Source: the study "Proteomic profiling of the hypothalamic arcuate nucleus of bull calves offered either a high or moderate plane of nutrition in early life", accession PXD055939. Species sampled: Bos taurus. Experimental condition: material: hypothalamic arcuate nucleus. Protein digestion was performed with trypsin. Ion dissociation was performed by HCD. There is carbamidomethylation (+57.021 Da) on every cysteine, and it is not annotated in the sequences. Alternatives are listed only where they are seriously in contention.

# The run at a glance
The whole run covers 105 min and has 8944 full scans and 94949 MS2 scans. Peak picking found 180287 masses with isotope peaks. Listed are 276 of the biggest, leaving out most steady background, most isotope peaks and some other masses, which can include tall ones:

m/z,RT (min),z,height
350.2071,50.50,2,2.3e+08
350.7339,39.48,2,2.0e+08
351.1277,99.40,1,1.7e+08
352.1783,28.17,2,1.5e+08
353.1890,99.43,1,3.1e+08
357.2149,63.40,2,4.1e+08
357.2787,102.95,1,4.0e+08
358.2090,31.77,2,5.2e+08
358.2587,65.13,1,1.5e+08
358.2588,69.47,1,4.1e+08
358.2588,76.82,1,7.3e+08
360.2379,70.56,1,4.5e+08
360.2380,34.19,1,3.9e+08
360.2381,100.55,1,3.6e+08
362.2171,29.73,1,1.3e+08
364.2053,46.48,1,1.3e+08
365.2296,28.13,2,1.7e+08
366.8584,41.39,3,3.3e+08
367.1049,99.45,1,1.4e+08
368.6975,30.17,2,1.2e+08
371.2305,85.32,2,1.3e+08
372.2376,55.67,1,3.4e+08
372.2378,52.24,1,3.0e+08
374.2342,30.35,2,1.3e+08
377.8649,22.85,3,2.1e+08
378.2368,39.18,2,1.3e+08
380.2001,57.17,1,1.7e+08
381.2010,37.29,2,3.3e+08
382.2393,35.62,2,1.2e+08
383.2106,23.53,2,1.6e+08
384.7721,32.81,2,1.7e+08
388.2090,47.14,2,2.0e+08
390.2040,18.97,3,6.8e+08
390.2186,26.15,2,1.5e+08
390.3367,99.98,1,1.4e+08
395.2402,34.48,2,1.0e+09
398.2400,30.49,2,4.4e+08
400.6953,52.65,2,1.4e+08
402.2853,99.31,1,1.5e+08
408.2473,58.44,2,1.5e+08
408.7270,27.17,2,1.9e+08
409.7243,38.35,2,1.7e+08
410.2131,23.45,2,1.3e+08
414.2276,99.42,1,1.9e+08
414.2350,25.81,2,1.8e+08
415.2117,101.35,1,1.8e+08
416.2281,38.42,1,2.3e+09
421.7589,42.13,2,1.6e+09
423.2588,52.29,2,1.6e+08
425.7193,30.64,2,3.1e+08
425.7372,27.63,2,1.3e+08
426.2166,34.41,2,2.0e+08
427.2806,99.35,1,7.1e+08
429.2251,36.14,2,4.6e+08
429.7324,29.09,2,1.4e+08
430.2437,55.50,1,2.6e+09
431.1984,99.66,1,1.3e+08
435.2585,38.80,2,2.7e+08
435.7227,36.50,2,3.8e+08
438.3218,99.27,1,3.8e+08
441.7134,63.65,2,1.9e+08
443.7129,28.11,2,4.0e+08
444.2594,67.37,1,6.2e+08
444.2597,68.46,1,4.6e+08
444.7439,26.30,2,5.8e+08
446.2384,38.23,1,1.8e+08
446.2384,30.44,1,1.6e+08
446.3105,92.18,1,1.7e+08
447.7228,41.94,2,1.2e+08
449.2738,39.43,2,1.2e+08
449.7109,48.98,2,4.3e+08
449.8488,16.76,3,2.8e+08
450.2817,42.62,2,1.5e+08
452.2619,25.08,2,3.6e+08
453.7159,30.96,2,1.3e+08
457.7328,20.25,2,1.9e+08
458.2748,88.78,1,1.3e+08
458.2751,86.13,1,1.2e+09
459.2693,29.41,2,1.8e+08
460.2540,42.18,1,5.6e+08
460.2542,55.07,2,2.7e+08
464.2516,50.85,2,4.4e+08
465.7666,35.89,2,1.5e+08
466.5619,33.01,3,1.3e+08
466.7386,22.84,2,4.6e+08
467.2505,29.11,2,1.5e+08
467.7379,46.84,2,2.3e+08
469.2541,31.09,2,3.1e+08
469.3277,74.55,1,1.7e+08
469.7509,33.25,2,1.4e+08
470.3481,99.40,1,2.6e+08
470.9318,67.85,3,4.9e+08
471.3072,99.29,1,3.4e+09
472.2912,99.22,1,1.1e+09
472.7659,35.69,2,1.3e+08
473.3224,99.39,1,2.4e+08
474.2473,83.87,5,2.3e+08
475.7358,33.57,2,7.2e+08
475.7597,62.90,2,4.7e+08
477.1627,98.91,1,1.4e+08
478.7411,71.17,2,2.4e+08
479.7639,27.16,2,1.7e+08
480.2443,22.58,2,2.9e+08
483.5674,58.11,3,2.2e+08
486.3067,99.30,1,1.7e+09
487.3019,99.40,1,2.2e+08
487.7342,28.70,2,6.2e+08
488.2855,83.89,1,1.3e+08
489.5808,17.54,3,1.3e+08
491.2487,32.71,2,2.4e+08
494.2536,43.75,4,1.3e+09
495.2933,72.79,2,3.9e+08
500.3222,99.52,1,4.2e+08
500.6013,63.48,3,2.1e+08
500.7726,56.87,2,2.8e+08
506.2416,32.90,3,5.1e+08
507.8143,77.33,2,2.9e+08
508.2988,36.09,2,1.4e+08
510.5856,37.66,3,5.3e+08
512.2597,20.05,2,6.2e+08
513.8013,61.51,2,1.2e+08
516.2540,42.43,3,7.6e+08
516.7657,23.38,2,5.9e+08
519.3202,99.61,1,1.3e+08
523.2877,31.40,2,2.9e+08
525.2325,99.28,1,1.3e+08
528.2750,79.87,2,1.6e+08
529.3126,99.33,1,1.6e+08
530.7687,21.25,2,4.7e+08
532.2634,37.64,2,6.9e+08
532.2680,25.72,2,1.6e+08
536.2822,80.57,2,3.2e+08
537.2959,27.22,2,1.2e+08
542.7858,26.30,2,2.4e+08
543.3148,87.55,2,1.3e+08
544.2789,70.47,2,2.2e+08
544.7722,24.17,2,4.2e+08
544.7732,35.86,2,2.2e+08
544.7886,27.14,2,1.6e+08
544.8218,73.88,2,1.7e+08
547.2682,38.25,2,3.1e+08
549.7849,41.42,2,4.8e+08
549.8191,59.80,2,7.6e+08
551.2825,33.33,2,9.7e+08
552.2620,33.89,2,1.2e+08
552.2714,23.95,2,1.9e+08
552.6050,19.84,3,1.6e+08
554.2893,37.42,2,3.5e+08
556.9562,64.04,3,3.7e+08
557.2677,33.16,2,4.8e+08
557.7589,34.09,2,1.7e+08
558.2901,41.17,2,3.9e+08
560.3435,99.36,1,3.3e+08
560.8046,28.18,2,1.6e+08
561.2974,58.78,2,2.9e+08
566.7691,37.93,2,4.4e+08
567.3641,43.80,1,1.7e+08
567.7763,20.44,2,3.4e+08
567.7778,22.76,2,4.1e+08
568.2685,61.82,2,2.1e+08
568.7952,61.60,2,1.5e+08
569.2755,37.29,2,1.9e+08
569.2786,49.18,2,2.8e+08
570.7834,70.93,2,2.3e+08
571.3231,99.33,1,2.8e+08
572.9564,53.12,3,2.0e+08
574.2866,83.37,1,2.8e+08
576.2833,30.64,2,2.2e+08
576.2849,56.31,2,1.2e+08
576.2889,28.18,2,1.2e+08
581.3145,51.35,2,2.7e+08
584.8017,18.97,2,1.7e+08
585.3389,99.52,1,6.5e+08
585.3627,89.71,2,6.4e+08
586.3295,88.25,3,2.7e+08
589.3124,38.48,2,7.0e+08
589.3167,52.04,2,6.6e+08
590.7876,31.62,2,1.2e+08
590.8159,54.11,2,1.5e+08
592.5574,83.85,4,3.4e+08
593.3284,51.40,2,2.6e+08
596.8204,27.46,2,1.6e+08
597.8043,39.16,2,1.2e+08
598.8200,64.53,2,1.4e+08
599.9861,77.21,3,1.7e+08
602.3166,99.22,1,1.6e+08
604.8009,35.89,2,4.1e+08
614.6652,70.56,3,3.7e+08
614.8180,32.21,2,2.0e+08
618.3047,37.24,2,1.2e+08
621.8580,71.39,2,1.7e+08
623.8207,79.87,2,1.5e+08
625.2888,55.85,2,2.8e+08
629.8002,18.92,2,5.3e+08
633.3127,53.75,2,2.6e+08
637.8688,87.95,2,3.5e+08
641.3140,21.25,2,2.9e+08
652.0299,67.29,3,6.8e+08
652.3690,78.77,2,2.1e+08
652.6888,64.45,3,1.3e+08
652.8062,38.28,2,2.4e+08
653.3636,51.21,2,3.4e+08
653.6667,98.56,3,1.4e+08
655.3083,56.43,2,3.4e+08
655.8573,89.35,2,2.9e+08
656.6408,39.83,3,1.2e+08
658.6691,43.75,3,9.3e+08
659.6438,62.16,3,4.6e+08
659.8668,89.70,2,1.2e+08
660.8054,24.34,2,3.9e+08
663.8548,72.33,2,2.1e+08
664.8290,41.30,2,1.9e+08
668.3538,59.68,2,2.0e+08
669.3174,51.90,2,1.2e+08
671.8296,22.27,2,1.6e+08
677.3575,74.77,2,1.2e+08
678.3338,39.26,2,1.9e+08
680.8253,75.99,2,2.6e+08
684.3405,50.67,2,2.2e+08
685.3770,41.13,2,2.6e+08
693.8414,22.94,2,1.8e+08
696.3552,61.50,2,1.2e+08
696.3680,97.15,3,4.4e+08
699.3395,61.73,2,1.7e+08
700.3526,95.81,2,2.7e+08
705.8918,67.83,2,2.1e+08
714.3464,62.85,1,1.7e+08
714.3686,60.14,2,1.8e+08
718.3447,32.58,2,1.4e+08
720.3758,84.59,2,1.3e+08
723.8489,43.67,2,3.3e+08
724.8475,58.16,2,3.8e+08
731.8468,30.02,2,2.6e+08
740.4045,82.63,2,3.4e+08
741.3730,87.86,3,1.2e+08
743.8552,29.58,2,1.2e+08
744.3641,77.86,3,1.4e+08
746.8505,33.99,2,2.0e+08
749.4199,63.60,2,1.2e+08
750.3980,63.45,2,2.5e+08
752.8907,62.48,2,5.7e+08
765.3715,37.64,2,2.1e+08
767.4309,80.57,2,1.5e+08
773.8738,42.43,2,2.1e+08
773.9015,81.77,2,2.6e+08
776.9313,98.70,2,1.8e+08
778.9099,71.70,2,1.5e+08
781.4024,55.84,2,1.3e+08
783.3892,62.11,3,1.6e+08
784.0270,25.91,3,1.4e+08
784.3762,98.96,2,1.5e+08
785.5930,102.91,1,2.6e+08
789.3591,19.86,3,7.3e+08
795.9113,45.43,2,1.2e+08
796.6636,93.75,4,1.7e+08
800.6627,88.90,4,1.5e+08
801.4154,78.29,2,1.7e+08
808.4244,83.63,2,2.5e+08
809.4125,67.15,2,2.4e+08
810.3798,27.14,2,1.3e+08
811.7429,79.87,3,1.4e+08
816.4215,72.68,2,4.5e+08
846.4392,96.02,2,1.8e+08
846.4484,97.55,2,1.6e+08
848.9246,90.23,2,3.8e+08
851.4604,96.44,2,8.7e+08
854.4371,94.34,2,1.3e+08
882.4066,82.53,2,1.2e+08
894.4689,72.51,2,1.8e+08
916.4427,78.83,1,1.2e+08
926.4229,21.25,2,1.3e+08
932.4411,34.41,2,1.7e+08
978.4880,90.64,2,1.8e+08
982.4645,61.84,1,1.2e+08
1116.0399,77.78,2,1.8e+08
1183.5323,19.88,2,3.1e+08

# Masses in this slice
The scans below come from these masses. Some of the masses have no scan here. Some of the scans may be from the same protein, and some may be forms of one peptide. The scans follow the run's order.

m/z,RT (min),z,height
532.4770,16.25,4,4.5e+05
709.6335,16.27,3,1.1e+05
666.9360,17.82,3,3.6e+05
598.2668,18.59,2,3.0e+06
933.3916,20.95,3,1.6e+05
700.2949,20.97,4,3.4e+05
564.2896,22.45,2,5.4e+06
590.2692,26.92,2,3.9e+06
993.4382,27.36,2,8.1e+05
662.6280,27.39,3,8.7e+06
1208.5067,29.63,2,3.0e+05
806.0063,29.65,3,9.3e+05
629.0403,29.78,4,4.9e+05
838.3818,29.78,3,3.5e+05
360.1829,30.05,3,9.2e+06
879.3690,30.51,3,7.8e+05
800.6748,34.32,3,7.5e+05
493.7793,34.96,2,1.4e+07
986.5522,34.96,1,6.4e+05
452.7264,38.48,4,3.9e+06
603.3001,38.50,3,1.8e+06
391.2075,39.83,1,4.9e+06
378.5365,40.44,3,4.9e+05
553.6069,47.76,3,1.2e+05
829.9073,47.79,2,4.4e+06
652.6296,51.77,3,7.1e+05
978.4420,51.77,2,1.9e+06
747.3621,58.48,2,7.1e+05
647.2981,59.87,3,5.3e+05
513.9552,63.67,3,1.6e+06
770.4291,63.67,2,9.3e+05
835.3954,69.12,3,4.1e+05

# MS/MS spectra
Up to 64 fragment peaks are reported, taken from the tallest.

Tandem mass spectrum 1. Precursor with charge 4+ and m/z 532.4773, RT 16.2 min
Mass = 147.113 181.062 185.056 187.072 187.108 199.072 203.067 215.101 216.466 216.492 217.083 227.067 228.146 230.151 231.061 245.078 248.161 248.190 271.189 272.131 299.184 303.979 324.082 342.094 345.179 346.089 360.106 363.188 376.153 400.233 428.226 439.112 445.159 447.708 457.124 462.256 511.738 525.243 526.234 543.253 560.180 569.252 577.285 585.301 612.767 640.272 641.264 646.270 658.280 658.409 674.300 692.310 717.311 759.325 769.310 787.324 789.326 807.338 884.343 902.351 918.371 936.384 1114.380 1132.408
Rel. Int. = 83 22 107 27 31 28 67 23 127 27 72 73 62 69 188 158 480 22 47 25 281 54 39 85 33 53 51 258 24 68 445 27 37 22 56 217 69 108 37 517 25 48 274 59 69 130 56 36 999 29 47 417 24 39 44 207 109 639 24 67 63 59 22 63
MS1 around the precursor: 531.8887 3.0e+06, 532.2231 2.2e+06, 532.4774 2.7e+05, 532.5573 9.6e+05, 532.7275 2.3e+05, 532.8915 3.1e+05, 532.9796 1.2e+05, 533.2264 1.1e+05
Best hit: KDESEGAGESDGAGDHPEPSR [probable]
Ions assigned: 511.738 y10++, 612.767 y12++, 585.301 y5, 569.252 y11++, 646.270 b6, 345.179 a3, 717.311 b7, 447.708 y8++
Apparently also in the isolation window: RAAEDDEDDDVDTK (3+, m/z 531.89): 147.113 y1, 228.146 b2, 248.161 y2, 299.184 b3, 363.188 y3, 428.226 b4, 462.256 y4, 543.253 b5, 577.285 y5, 658.280 b6, 692.310 y6, 787.324 b7, 807.338 y7, 902.351 b8, 936.384 y8, 1132.408 b10

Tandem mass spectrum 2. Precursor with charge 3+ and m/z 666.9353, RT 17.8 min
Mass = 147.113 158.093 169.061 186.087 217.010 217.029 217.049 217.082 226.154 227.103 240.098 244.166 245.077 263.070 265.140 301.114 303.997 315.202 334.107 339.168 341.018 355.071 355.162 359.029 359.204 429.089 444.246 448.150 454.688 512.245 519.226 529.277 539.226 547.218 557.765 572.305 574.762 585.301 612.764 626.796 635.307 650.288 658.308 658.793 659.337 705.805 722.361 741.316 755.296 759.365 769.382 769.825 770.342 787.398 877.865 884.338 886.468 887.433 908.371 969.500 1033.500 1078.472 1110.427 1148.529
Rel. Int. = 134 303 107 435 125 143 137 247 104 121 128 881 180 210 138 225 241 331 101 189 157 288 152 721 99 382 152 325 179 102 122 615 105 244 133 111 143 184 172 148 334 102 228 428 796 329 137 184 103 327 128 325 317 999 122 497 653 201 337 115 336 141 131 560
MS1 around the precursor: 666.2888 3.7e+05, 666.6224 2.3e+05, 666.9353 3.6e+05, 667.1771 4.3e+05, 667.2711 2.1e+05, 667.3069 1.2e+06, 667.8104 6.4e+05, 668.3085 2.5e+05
Best hit: DESEGAGESDGAGDHPEPSR [probable]
Ions assigned: 705.805 y14++, 769.825 y16++, 158.093 y1-NH3, 217.082 a2, 585.301 y5, 741.316 y15++, 245.077 b2, 612.764 y12++, 722.361 y6, 877.865 y18++, 359.204 y3
Apparently also in the isolation window: NADM(ox)VQSQEAPK (2+, m/z 667.31): 147.113 y1, 186.087 b2, 244.166 y2, 301.114 b3, 315.202 y3, 444.246 y4, 448.150 b4, 547.218 b5, 572.305 y5, 659.337 y6, 787.398 y7, 886.468 y8, 1033.500 y9, 1148.529 y10

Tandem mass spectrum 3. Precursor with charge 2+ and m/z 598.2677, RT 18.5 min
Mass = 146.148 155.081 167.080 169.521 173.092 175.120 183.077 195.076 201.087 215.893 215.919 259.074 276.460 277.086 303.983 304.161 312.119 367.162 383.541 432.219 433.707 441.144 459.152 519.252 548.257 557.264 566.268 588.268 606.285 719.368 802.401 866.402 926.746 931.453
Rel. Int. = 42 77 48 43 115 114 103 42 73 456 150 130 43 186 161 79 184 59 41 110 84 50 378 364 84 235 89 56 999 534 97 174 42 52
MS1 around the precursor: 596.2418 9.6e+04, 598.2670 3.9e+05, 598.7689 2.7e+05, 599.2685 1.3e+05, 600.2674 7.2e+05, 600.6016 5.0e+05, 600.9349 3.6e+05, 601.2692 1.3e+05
Best hit: EAEM(ox)LSSQER [secure]
Ions assigned: 606.285 y5, 719.368 y6, 459.152 b4-H2O, 519.252 y4, 277.086 int EM(ox), 312.119 b3-H2O, 866.402 y7, 259.074 int EM(ox)-H2O, 173.092 a2, 175.120 y1, 432.219 y3, 183.077 b2-H2O, 802.401 y7-CH4SO, 566.268 precursor-CH4SO++, 433.707 y7++, 304.161 y2, 201.087 b2, 588.268 y5-H2O, 931.453 y8-CH4SO

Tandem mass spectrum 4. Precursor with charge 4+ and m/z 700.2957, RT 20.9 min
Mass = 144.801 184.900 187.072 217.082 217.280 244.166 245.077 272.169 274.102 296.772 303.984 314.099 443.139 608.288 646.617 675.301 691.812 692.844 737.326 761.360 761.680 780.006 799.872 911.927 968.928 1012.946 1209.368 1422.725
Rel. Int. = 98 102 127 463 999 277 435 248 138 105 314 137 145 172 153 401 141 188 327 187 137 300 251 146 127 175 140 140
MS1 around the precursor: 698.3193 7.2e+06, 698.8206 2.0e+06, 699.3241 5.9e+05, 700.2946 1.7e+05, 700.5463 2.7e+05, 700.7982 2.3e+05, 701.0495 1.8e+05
Best hit: DESEGAGESDGAGDHPEPSRETGDATPK [probable]
Ions assigned: 217.082 a2, 245.077 b2, 675.301 y20+++, 737.326 y22+++, 780.006 y24+++, 244.166 y2, 692.844 y13++, 761.360 y14++, 443.139 b4-H2O, 274.102 int SEG, 314.099 b3-H2O, 968.928 y19++, 187.072 int EG

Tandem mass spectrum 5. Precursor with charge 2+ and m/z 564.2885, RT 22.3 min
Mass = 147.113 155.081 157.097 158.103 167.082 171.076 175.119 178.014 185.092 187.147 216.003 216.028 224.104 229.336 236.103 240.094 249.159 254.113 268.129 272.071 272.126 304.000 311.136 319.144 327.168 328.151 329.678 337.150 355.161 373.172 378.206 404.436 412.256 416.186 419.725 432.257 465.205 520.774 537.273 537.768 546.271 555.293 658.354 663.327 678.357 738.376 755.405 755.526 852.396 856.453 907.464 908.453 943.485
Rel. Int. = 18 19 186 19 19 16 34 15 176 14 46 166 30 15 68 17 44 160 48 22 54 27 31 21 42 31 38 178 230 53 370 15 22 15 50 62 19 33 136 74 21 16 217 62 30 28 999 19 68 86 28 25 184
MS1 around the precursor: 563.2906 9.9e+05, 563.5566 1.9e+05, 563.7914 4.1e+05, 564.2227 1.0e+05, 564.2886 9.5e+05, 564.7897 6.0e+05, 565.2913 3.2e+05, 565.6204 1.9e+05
Best hit: SPSTPPEGTVR [secure]
Ions assigned: 755.405 y7, 378.206 y7++, 355.161 b4-H2O, 658.354 y6, 157.097 a2, 943.485 y9, 185.092 b2, 254.113 b3-H2O, 856.453 y8, 432.257 y4, 272.126 b3, 373.172 b4, 419.725 y8-H2O++, 329.678 y6++, 175.119 y1, 520.774 y10++, 738.376 y7-NH3, 158.103 a2 13C, 167.082 b2-H2O

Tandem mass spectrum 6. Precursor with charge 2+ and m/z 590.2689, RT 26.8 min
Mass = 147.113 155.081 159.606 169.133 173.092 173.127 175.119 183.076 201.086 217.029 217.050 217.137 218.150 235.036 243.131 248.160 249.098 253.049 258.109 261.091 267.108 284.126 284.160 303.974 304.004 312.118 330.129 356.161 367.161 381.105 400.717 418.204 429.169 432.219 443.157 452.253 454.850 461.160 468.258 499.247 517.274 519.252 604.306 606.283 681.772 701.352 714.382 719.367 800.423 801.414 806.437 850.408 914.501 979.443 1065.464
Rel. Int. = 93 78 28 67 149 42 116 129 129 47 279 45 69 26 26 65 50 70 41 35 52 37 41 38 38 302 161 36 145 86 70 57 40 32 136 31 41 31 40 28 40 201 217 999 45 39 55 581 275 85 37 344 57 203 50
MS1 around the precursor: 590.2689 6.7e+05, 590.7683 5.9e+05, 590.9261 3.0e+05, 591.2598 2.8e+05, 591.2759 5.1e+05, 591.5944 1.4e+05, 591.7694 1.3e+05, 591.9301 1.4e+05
Against scan 3, the neutral mass is about 16.00 Da lighter. Shared peaks include scan 3's b2, y1, y3, y4, y5 and y6. Shifted by that mass: that scan's y7 to 850.408.
Best hit: EAEMLSSQER [secure]
Ions assigned: 606.283 y5, 719.367 y6, 850.408 y7, 312.118 b3-H2O, 979.443 y8, 519.252 y4, 330.129 b3, 173.092 a2, 443.157 b4-H2O, 201.086 b2, 183.076 b2-H2O, 175.119 y1, 258.109 int QE, 701.352 y6-H2O, 261.091 int EM, 432.219 y3

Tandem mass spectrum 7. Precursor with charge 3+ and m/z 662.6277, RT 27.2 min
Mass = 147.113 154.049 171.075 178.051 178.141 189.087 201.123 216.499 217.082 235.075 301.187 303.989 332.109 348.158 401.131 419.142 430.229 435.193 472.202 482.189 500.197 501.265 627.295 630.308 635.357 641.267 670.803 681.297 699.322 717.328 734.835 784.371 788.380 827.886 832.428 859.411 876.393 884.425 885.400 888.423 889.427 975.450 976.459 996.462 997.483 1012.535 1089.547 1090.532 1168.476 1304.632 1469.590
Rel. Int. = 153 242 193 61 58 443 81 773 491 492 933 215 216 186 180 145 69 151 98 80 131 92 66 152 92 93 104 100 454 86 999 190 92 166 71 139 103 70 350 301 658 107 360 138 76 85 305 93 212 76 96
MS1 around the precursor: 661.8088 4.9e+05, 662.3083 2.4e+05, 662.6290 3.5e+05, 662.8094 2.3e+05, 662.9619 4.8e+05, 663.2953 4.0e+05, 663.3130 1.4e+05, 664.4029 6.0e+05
Best hit: SEDSVAGSGAEHAASEAEPGK [secure]
Ions assigned: 734.835 y16++, 301.187 y3, 217.082 b2, 699.322 y15++, 189.087 a2, 885.400 y19++, 332.109 b3, 784.371 y17++, 401.131 b4-H2O, 827.886 y18++, 147.113 y1, 630.308 y6, 419.142 b4, 859.411 y9, 996.462 y10, 500.197 b5-H2O, 670.803 y14++, 876.393 y19-H2O++, 501.265 y5, 788.380 y8, 717.328 y7, 430.229 y4, 627.295 y13++

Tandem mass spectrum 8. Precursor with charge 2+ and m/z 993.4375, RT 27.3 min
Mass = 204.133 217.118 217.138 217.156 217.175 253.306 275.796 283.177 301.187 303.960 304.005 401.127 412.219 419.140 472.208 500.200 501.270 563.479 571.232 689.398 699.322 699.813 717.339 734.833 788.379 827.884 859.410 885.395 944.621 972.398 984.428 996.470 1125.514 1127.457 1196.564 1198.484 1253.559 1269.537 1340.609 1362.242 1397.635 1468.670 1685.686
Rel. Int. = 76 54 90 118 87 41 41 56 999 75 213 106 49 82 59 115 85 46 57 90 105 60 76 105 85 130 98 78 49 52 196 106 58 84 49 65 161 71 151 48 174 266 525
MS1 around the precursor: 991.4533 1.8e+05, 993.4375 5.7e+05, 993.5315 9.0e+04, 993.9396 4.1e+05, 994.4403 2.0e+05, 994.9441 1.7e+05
The same neutral mass as scan 7, at another charge and at about the same time. Shared peaks include that scan's y7, y8, y9, y10, y15++, y16++, y18++ and y19++.
Best hit: SEDSVAGSGAEHAASEAEPGK [secure]
Ions assigned: 301.187 y3, 1685.686 b18, 1468.670 y16, 984.428 precursor-H2O++, 1397.635 y15, 1253.559 y13, 1340.609 y14, 827.884 y18++, 500.200 b5-H2O, 401.127 b4-H2O, 996.470 y10, 734.833 y16++, 699.322 y15++, 859.410 y9, 788.379 y8, 501.270 y5, 1127.457 b12, 419.140 b4, 885.395 y19++, 204.133 y2, 717.339 y7, 1269.537 b14, 1198.484 b13, 1125.514 y11, 571.232 b6-H2O, 283.177 y3-H2O, 972.398 b11-H2O, 1196.564 y12, 412.219 y4-H2O

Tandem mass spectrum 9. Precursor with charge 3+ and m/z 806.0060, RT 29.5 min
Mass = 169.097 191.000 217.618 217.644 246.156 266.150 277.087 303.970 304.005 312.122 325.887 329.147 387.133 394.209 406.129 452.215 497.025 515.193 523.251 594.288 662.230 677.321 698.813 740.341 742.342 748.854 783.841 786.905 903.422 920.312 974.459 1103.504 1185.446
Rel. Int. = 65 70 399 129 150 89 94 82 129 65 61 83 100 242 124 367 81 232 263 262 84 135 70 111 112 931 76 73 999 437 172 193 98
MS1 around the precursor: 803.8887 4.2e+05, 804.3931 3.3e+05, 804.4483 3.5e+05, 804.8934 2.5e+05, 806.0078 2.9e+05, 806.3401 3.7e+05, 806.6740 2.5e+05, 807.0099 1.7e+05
Best hit: M(ox)EEPCEQPPAQEAPESTQDAR [probable]
Ions assigned: 903.422 y8, 748.854 y14++, 920.312 b7, 452.215 y8++, 523.251 int PPAQE, 594.288 int PPAQEA, 394.209 int QPPA, 515.193 int PCEQ, 1103.504 y10, 974.459 y9, 246.156 y2, 677.321 y6, 406.129 b3, 740.341 y14-NH3++, 387.133 int EPC, 1185.446 b10, 277.087 b2, 266.150 int PPA, 329.147 int AQE, 169.097 int PA

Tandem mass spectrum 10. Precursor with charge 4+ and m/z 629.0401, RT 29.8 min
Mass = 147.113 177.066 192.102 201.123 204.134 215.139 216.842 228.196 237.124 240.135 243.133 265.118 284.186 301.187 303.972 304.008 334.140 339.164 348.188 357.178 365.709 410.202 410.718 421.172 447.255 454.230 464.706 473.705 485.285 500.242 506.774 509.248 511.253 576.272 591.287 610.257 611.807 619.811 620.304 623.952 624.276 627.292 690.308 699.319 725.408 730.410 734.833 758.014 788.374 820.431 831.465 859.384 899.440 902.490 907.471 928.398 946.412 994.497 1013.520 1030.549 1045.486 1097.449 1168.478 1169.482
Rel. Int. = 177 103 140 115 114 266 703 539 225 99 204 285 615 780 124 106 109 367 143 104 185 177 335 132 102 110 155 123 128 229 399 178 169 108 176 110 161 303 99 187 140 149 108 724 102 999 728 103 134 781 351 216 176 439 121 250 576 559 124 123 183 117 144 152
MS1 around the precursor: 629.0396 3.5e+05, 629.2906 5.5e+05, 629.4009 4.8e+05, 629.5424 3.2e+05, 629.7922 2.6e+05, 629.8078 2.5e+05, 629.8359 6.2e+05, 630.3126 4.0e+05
Compared with scan 7, this peptide measures about 527.27 Da heavier. Recurring here: that scan's y1, y3, y8, y13++, y15++ and y16++. Shifted by that mass: scan 7's b3 to 859.384 (b7 here), b4 to 946.412 (b8 here).
Best hit: LEERSEDSVAGSGAEHAASEAEPGK [probable]
Ions assigned: 301.187 y3, 734.833 y16++, 699.319 y15++, 946.412 b8, 215.139 a2, 928.398 b8-H2O, 859.384 b7, 243.133 b2, 1045.486 b9, 147.113 y1, 511.253 b4-NH3, 464.706 b8-H2O++, 627.292 y13++, 788.374 y8, 473.705 b8++, 204.134 y2, 690.308 y15-H2O++
Apparently also in the isolation window: EVQATPSVVSNK (2+, m/z 629.84): 348.188 y3, 357.178 b3, 447.255 y4, 730.410 y7, 902.490 y9, 1030.549 y10

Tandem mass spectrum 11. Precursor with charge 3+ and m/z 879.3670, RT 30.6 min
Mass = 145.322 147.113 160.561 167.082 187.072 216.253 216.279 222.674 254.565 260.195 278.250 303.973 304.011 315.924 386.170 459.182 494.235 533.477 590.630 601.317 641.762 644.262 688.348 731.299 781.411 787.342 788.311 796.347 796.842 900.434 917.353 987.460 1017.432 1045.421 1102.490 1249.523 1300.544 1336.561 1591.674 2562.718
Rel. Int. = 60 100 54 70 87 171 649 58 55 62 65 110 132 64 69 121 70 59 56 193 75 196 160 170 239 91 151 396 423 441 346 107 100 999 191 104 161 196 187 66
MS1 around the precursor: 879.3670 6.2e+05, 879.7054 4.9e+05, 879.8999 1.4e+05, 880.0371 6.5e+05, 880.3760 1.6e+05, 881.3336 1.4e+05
Best hit: RGGDEESGEQPSASM(ox)DSPDSPDELK [secure]
Ions assigned: 1045.421 b10, 900.434 y8, 796.842 y15++ 13C, 796.347 y15++, 917.353 b9, 1336.561 y12, 644.262 b6, 601.317 y5, 1102.490 y10, 1591.674 y15, 731.299 b7, 1300.544 b13, 688.348 y6, 788.311 b8, 459.182 b9++, 987.460 y9, 1249.523 y11, 147.113 y1, 787.342 y15-H2O++, 187.072 int GE, 641.762 b13-H2O++, 494.235 y9++, 260.195 y2

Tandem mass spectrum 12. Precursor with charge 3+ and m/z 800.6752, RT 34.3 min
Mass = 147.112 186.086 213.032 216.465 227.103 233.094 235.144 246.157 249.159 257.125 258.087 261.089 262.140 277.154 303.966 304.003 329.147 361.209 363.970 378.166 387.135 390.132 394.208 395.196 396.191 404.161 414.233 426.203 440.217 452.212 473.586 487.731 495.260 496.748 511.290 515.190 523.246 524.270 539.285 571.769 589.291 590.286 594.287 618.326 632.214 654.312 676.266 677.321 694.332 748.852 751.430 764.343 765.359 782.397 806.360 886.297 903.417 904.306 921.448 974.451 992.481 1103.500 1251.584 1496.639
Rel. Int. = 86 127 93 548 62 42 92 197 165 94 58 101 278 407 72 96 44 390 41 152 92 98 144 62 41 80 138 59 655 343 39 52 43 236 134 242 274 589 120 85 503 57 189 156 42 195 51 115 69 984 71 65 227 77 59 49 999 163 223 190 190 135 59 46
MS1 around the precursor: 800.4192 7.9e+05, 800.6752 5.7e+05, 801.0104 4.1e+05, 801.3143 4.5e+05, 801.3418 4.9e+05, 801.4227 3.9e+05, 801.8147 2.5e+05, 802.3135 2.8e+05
Compared with scan 9, the neutral mass is about 15.99 Da lighter. Shared peaks include scan 9's y2, y6, y8, y8++, y9, y10 and y14++. Moved by the same mass: that scan's b2 to 261.089, b3 to 390.132, b7 to 904.306.
Best hit: MEEPCEQPPAQEAPESTQDAR [secure]
Ions assigned: 903.417 y8, 748.852 y14++, 452.212 y8++, 515.190 int PCEQ, 246.157 y2, 974.451 y9, 594.287 int PPAQEA, 904.306 b7, 394.208 int QPPA, 1103.500 y10, 677.321 y6, 261.089 b2, 390.132 b3, 387.135 int EPC, 806.360 y7, 590.286 y5, 487.731 y9++, 886.297 b7-H2O, 329.147 int AQE, 233.094 a2

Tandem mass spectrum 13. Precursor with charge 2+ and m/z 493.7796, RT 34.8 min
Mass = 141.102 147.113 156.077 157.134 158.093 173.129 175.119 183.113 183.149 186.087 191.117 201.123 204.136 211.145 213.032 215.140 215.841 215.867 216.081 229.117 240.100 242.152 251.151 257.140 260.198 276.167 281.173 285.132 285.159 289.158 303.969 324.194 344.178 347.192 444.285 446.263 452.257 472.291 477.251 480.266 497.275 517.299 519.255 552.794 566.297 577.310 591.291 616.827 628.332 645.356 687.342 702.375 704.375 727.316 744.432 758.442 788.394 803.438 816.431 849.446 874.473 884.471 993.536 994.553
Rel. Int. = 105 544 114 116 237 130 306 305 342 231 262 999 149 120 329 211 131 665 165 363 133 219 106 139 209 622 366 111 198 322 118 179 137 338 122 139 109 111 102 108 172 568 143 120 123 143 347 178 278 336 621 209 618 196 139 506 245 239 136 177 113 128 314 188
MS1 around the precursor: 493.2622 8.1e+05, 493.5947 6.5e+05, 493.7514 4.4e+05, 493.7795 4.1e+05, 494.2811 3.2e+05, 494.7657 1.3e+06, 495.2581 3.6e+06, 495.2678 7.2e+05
Best hit: EVLQAVAEK [secure]
Ions assigned: 201.123 a2, 517.299 y5, 147.113 y1, 758.442 y7, 229.117 b2, 347.192 y3, 645.356 y6, 628.332 y6-NH3, 242.152 int AVA, 324.194 b3-H2O, 446.263 y4

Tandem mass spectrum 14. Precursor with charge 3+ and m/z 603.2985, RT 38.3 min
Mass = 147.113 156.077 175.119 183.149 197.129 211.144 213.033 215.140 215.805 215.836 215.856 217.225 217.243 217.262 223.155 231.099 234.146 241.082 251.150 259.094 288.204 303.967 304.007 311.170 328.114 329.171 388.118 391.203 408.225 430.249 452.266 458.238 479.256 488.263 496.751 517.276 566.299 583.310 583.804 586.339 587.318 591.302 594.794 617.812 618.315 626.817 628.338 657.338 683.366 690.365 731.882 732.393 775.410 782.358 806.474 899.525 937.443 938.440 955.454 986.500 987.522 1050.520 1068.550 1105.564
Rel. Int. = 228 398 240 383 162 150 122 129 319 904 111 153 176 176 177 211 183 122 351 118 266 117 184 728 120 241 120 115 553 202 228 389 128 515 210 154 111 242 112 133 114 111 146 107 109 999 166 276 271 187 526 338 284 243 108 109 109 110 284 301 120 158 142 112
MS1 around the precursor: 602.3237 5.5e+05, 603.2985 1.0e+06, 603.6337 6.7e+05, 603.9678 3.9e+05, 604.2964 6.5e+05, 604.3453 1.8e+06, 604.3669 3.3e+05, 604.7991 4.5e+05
Best hit: EESPLSTGEHAHLSVSK [probable]
Ions assigned: 626.817 y12++, 731.882 y14++, 488.263 y14+++, 775.410 y15++, 683.366 y13++, 583.310 y11++, 147.113 y1, 231.099 a2, 234.146 y2, 517.276 y15+++, 241.082 b2-H2O, 328.114 b3-H2O, 259.094 b2, 618.315 y12-NH3++, 617.812 y12-H2O++

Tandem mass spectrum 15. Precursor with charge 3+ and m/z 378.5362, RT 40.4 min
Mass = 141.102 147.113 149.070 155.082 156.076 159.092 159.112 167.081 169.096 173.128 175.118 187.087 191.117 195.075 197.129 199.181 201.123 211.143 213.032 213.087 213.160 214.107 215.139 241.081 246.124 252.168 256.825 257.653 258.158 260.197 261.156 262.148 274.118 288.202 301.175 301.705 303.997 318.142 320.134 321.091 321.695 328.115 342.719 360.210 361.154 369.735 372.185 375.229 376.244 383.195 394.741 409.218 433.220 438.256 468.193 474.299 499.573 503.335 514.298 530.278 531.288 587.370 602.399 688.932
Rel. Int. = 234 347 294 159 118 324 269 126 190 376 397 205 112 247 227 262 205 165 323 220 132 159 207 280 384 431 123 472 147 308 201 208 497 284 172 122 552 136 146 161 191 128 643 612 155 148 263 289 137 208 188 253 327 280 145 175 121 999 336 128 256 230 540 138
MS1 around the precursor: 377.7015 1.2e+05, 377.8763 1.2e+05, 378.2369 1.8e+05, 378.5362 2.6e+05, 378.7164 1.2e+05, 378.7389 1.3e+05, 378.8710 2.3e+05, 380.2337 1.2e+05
Best hit: EESWVSIRK [secure]
Ions assigned: 503.335 y4, 602.399 y5, 252.168 y4++, 147.113 y1, 159.092 W immonium, 241.081 b2-H2O, 438.256 y7++, 394.741 y6++, 328.115 b3-H2O, 301.705 y5++

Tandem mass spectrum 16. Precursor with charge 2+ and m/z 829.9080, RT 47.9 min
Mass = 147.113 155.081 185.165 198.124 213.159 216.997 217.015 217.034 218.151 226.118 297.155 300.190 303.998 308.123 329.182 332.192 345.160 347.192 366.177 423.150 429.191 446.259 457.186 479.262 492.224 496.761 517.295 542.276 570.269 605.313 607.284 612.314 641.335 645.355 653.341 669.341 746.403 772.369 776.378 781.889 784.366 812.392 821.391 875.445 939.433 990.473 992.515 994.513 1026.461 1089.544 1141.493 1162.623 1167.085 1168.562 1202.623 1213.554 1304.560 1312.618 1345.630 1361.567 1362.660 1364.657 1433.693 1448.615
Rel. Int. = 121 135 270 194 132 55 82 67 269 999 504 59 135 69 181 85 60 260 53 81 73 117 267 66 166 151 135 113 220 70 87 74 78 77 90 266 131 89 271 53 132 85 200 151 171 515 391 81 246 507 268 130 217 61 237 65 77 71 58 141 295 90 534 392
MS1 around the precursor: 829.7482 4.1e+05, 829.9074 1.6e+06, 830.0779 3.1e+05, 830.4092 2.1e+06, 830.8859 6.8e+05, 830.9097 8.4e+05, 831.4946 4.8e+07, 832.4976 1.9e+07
Best hit: PQACLVDETQAVEAK [secure]
Ions assigned: 226.118 b2, 1433.693 y13, 990.473 y9, 1089.544 y10, 297.155 b3, 1362.660 y12, 185.165 int LV-CO, 218.151 y2, 457.186 b4, 669.341 b6, 347.192 y3, 1202.623 y11, 570.269 b5, 821.391 precursor-NH3++, 198.124 a2, 329.182 y3-H2O, 875.445 y8, 517.295 y5, 784.366 b7, 213.159 int LV, 746.403 y7, 147.113 y1, 446.259 y4, 542.276 a5, 772.369 y14-H2O++, 645.355 y6, 429.191 a4, 1312.618 b12, 1213.554 b11, 345.160 int ACL, 1345.630 y12-NH3

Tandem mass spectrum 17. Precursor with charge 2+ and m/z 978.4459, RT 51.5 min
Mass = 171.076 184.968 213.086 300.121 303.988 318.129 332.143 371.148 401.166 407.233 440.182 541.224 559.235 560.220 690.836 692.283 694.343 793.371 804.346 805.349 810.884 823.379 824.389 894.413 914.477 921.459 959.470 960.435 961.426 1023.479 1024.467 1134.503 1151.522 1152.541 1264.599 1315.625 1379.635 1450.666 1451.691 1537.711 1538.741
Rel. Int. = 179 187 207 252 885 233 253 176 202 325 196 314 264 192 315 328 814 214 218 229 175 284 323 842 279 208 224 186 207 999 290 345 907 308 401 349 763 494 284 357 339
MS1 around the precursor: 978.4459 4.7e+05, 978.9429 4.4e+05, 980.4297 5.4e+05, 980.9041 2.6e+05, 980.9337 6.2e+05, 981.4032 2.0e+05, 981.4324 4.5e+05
Best hit: STETSADLQEAESAEM(ox)LK [secure]
Ions assigned: 1023.479 y9, 1151.522 y10, 894.413 y8, 694.343 y6, 1379.635 y12, 1450.666 y13, 1264.599 y11, 1537.711 y14, 1134.503 y10-NH3, 692.283 b7, 407.233 y3, 823.379 y7, 559.235 b6-H2O, 332.143 int TET, 300.121 b3-H2O, 318.129 b3, 805.349 b8, 959.470 y9-CH4SO, 401.166 b4-H2O, 171.076 b2-H2O, 810.884 y15-H2O++

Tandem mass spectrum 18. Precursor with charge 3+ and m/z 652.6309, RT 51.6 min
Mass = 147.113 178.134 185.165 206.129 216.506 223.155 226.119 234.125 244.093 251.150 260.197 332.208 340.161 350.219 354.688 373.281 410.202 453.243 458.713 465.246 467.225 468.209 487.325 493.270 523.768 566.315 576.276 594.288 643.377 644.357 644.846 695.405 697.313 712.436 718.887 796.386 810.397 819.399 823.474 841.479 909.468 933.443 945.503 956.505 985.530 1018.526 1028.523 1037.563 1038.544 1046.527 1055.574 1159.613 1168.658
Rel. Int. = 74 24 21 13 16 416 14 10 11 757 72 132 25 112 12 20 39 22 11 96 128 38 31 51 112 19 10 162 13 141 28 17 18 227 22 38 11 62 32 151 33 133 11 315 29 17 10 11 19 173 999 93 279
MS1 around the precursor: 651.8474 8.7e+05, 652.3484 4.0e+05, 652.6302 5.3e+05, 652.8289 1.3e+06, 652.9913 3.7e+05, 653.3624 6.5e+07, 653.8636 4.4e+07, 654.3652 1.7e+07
Best hit: STETSADLQEAESAEM(ox)LK [uncertain]
Ions assigned: 147.113 y1, 260.197 y2, 576.276 y10++
Apparently also in the isolation window: HLVDEPQNLIK (2+, m/z 653.36): 251.150 b2, 350.219 b3, 373.281 y3, 465.246 b4, 487.325 y4, 594.288 b5, 712.436 y6, 819.399 b7, 841.479 y7, 933.443 b8, 956.505 y8, 1046.527 b9, 1055.574 y9, 1159.613 b10, 1168.658 y10

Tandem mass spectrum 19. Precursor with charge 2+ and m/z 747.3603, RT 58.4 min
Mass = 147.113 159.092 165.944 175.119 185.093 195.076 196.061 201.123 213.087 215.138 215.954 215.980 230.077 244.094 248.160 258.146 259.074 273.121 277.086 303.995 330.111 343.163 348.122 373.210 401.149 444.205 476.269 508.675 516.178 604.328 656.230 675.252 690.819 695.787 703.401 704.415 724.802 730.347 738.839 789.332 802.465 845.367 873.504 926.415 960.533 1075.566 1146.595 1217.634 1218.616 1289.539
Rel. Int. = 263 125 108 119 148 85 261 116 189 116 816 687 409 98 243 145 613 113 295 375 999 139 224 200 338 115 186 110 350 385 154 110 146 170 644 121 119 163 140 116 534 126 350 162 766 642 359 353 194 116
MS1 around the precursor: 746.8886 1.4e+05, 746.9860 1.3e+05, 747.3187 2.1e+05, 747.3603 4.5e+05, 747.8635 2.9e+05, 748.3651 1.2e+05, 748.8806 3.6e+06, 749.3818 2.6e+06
Best hit: EM(ox)AAN(deam)SAVVQDITK [secure]
Ions assigned: 330.111 b3-H2O, 960.533 y9, 703.401 y6, 1075.566 y10, 259.074 b2-H2O, 802.465 y7, 604.328 y5, 1146.595 y11, 1217.634 y12, 516.178 b5-H2O, 873.504 y8, 401.149 b4-H2O, 277.086 b2, 147.113 y1, 248.160 y2, 348.122 b3, 213.087 b2-CH4SO, 476.269 y4, 258.146 int SAV, 738.839 precursor-NH3++, 343.163 int VQD, 215.138 int IT, 244.094 int QD

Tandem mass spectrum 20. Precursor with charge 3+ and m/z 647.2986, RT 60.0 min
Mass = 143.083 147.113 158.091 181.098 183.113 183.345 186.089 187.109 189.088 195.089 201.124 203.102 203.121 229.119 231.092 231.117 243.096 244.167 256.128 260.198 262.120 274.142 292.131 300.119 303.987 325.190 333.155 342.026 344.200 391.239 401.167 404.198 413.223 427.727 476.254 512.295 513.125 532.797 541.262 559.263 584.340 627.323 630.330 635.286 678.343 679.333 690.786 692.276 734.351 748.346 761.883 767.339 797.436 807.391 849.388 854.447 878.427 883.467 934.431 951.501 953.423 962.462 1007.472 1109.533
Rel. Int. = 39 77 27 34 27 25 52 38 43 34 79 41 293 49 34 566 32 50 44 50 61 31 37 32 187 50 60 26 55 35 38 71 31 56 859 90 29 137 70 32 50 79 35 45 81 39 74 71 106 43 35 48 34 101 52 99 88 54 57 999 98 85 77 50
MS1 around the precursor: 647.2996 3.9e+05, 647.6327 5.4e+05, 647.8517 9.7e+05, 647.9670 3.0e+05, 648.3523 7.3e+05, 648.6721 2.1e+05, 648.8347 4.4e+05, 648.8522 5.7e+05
Compared with scan 17, this peptide measures about 16.00 Da lighter. Recurring here: scan 17's b7. Shifted by that mass: scan 17's y3 to 391.239, y6 to 678.343, y7 to 807.391, y8 to 878.427, y9 to 1007.472.
Best hit: STETSADLQEAESAEMLK [probable]
Ions assigned: 807.391 y7, 878.427 y8, 678.343 y6, 1007.472 y9, 147.113 y1, 404.198 y7++, 692.276 b7, 260.198 y2, 189.088 b2, 401.167 b4-H2O, 391.239 y3, 559.263 y10-H2O++, 300.119 b3-H2O

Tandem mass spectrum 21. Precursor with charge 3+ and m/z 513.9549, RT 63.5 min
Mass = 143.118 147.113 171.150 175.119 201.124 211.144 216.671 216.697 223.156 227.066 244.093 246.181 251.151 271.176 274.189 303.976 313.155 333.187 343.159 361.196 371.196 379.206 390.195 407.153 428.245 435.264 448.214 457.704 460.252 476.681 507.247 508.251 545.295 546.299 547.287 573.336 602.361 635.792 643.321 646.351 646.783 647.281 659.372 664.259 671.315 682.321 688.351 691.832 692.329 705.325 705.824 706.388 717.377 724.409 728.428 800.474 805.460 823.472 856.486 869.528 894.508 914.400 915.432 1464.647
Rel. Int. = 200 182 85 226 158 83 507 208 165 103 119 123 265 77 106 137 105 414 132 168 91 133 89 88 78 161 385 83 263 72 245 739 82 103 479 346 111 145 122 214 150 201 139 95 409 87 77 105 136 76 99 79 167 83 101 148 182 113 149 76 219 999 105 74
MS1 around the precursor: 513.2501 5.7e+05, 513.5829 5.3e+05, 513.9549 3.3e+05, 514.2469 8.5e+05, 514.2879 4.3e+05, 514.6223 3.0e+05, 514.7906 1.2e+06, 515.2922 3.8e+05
Best hit: SLVHTVSVAVVDGTR [secure]
Ions assigned: 547.287 y5, 333.187 y3, 448.214 y4, 175.119 y1, 894.508 b9, 646.351 y6, 805.460 b8-H2O, 717.377 y7, 201.124 b2, 823.472 b8, 371.196 int VVDG, 724.409 b7, 706.388 b7-H2O

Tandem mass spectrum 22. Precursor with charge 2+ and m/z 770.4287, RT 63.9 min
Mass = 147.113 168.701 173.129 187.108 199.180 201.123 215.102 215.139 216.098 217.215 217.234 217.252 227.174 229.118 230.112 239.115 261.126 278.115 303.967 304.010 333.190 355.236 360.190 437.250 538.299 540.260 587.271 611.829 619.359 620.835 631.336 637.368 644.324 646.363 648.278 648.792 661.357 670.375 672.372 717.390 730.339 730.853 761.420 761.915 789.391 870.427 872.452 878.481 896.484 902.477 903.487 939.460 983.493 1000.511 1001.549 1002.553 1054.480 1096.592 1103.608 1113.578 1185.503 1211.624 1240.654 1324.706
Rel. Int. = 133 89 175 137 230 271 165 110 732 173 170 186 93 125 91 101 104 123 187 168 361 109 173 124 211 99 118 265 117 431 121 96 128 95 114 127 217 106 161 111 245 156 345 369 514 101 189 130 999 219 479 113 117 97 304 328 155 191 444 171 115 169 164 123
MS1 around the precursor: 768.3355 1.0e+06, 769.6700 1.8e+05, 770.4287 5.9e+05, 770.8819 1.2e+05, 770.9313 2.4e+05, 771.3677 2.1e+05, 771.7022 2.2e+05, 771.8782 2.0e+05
The same neutral mass as scan 21, in a different charge state and at about the same time. Shared peaks include scan 21's b2, y3, y6 and y7.
Best hit: SLVHTVSVAVVDGTR [secure]
Ions assigned: 903.487 y9, 1103.608 y11, 620.835 y12++, 761.915 precursor-NH3++, 333.190 y3, 761.420 precursor-H2O++, 1002.553 y10, 201.123 b2, 611.829 y12-H2O++, 661.357 y13-H2O++, 538.299 b5, 173.129 a2, 1240.654 y12, 437.250 b4, 619.359 b6-H2O, 717.390 y7, 670.375 y13++, 637.368 b6, 646.363 y6

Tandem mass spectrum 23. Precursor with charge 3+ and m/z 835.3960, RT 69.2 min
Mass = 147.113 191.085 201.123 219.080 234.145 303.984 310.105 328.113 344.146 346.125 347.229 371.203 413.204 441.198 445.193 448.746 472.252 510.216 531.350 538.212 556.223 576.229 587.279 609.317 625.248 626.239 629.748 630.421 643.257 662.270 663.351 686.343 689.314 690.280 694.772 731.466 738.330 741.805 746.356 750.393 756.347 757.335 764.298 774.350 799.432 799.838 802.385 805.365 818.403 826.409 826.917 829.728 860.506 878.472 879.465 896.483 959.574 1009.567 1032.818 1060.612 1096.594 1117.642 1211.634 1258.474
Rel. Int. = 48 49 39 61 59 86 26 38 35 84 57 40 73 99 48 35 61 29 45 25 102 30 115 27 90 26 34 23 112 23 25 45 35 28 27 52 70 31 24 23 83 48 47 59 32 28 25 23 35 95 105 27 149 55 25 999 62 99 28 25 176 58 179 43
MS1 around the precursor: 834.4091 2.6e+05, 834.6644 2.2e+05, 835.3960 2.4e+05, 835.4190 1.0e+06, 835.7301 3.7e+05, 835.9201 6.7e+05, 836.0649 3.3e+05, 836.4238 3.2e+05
Best hit: M(ox)AEGLEHTDEEEGTVETVAILSK [secure]
Ions assigned: 860.506 y8, 556.223 b10-H2O++, 346.125 int TDE, 959.574 y9, 219.080 b2, 234.145 y2, 1117.642 y11, 347.229 y3, 731.466 y7, 191.085 a2, 147.113 y1, 764.298 b14-H2O++, 531.350 y5, 1258.474 b11, 328.113 int TDE-H2O, 629.748 b11++, 829.728 precursor-NH3+++, 1060.612 y10, 630.421 y6

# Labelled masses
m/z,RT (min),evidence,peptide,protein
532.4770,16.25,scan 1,KDESEGAGESDGAGDHPEPSR,AKAP12
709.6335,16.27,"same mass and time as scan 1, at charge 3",KDESEGAGESDGAGDHPEPSR,AKAP12
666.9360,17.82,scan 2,DESEGAGESDGAGDHPEPSR,AKAP12
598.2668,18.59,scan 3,EAEM(ox)LSSQER,AKAP12
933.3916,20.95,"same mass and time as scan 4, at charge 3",DESEGAGESDGAGDHPEPSRETGDATPK,AKAP12
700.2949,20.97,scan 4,DESEGAGESDGAGDHPEPSRETGDATPK,AKAP12
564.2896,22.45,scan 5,SPSTPPEGTVR,AKAP12
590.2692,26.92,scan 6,EAEMLSSQER,AKAP12
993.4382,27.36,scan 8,SEDSVAGSGAEHAASEAEPGK,AKAP12
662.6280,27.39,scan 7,SEDSVAGSGAEHAASEAEPGK,AKAP12
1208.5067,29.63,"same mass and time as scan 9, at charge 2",M(ox)EEPCEQPPAQEAPESTQDAR,AKAP12
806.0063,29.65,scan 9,M(ox)EEPCEQPPAQEAPESTQDAR,AKAP12
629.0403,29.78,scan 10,LEERSEDSVAGSGAEHAASEAEPGK,AKAP12
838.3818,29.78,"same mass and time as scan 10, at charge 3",LEERSEDSVAGSGAEHAASEAEPGK,AKAP12
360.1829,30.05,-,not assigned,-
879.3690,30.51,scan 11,RGGDEESGEQPSASM(ox)DSPDSPDELK,AKAP12
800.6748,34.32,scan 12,MEEPCEQPPAQEAPESTQDAR,AKAP12
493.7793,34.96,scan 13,EVLQAVAEK,AKAP12
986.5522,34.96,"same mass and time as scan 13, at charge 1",EVLQAVAEK,AKAP12
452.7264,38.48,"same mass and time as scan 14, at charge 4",EESPLSTGEHAHLSVSK,AKAP12
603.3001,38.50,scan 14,EESPLSTGEHAHLSVSK,AKAP12
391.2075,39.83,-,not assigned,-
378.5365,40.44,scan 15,EESWVSIRK,AKAP12
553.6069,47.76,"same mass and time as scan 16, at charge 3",PQACLVDETQAVEAK,AKAP12
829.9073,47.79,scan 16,PQACLVDETQAVEAK,AKAP12
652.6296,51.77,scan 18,STETSADLQEAESAEM(ox)LK (uncertain),"AKAP12, if the peptide is right"
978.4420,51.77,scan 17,STETSADLQEAESAEM(ox)LK,AKAP12
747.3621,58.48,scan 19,EM(ox)AAN(deam)SAVVQDITK,AKAP12
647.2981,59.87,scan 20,STETSADLQEAESAEMLK,AKAP12
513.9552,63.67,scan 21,SLVHTVSVAVVDGTR,AKAP12
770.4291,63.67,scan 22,SLVHTVSVAVVDGTR,AKAP12
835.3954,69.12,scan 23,M(ox)AEGLEHTDEEEGTVETVAILSK,AKAP12

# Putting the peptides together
- Scans 1, 2, 3, 4, 5, 6, 7, 8, 9, 10, 11, 12, 13, 14, 15, 16, 17, 19, 20, 21, 22 and 23: 17 peptides of A-kinase anchoring protein 12 (AKAP12, A0A3Q1MSB2). These scans cover residues 109-122, 189-217, 330-350, 420-437, 461-481, 510-534, 751-784, 863-877, 1007-1015, 1203-1225, 1559-1573 and 1580-1596 of its 1740 residues. Scan 18 may belong here too.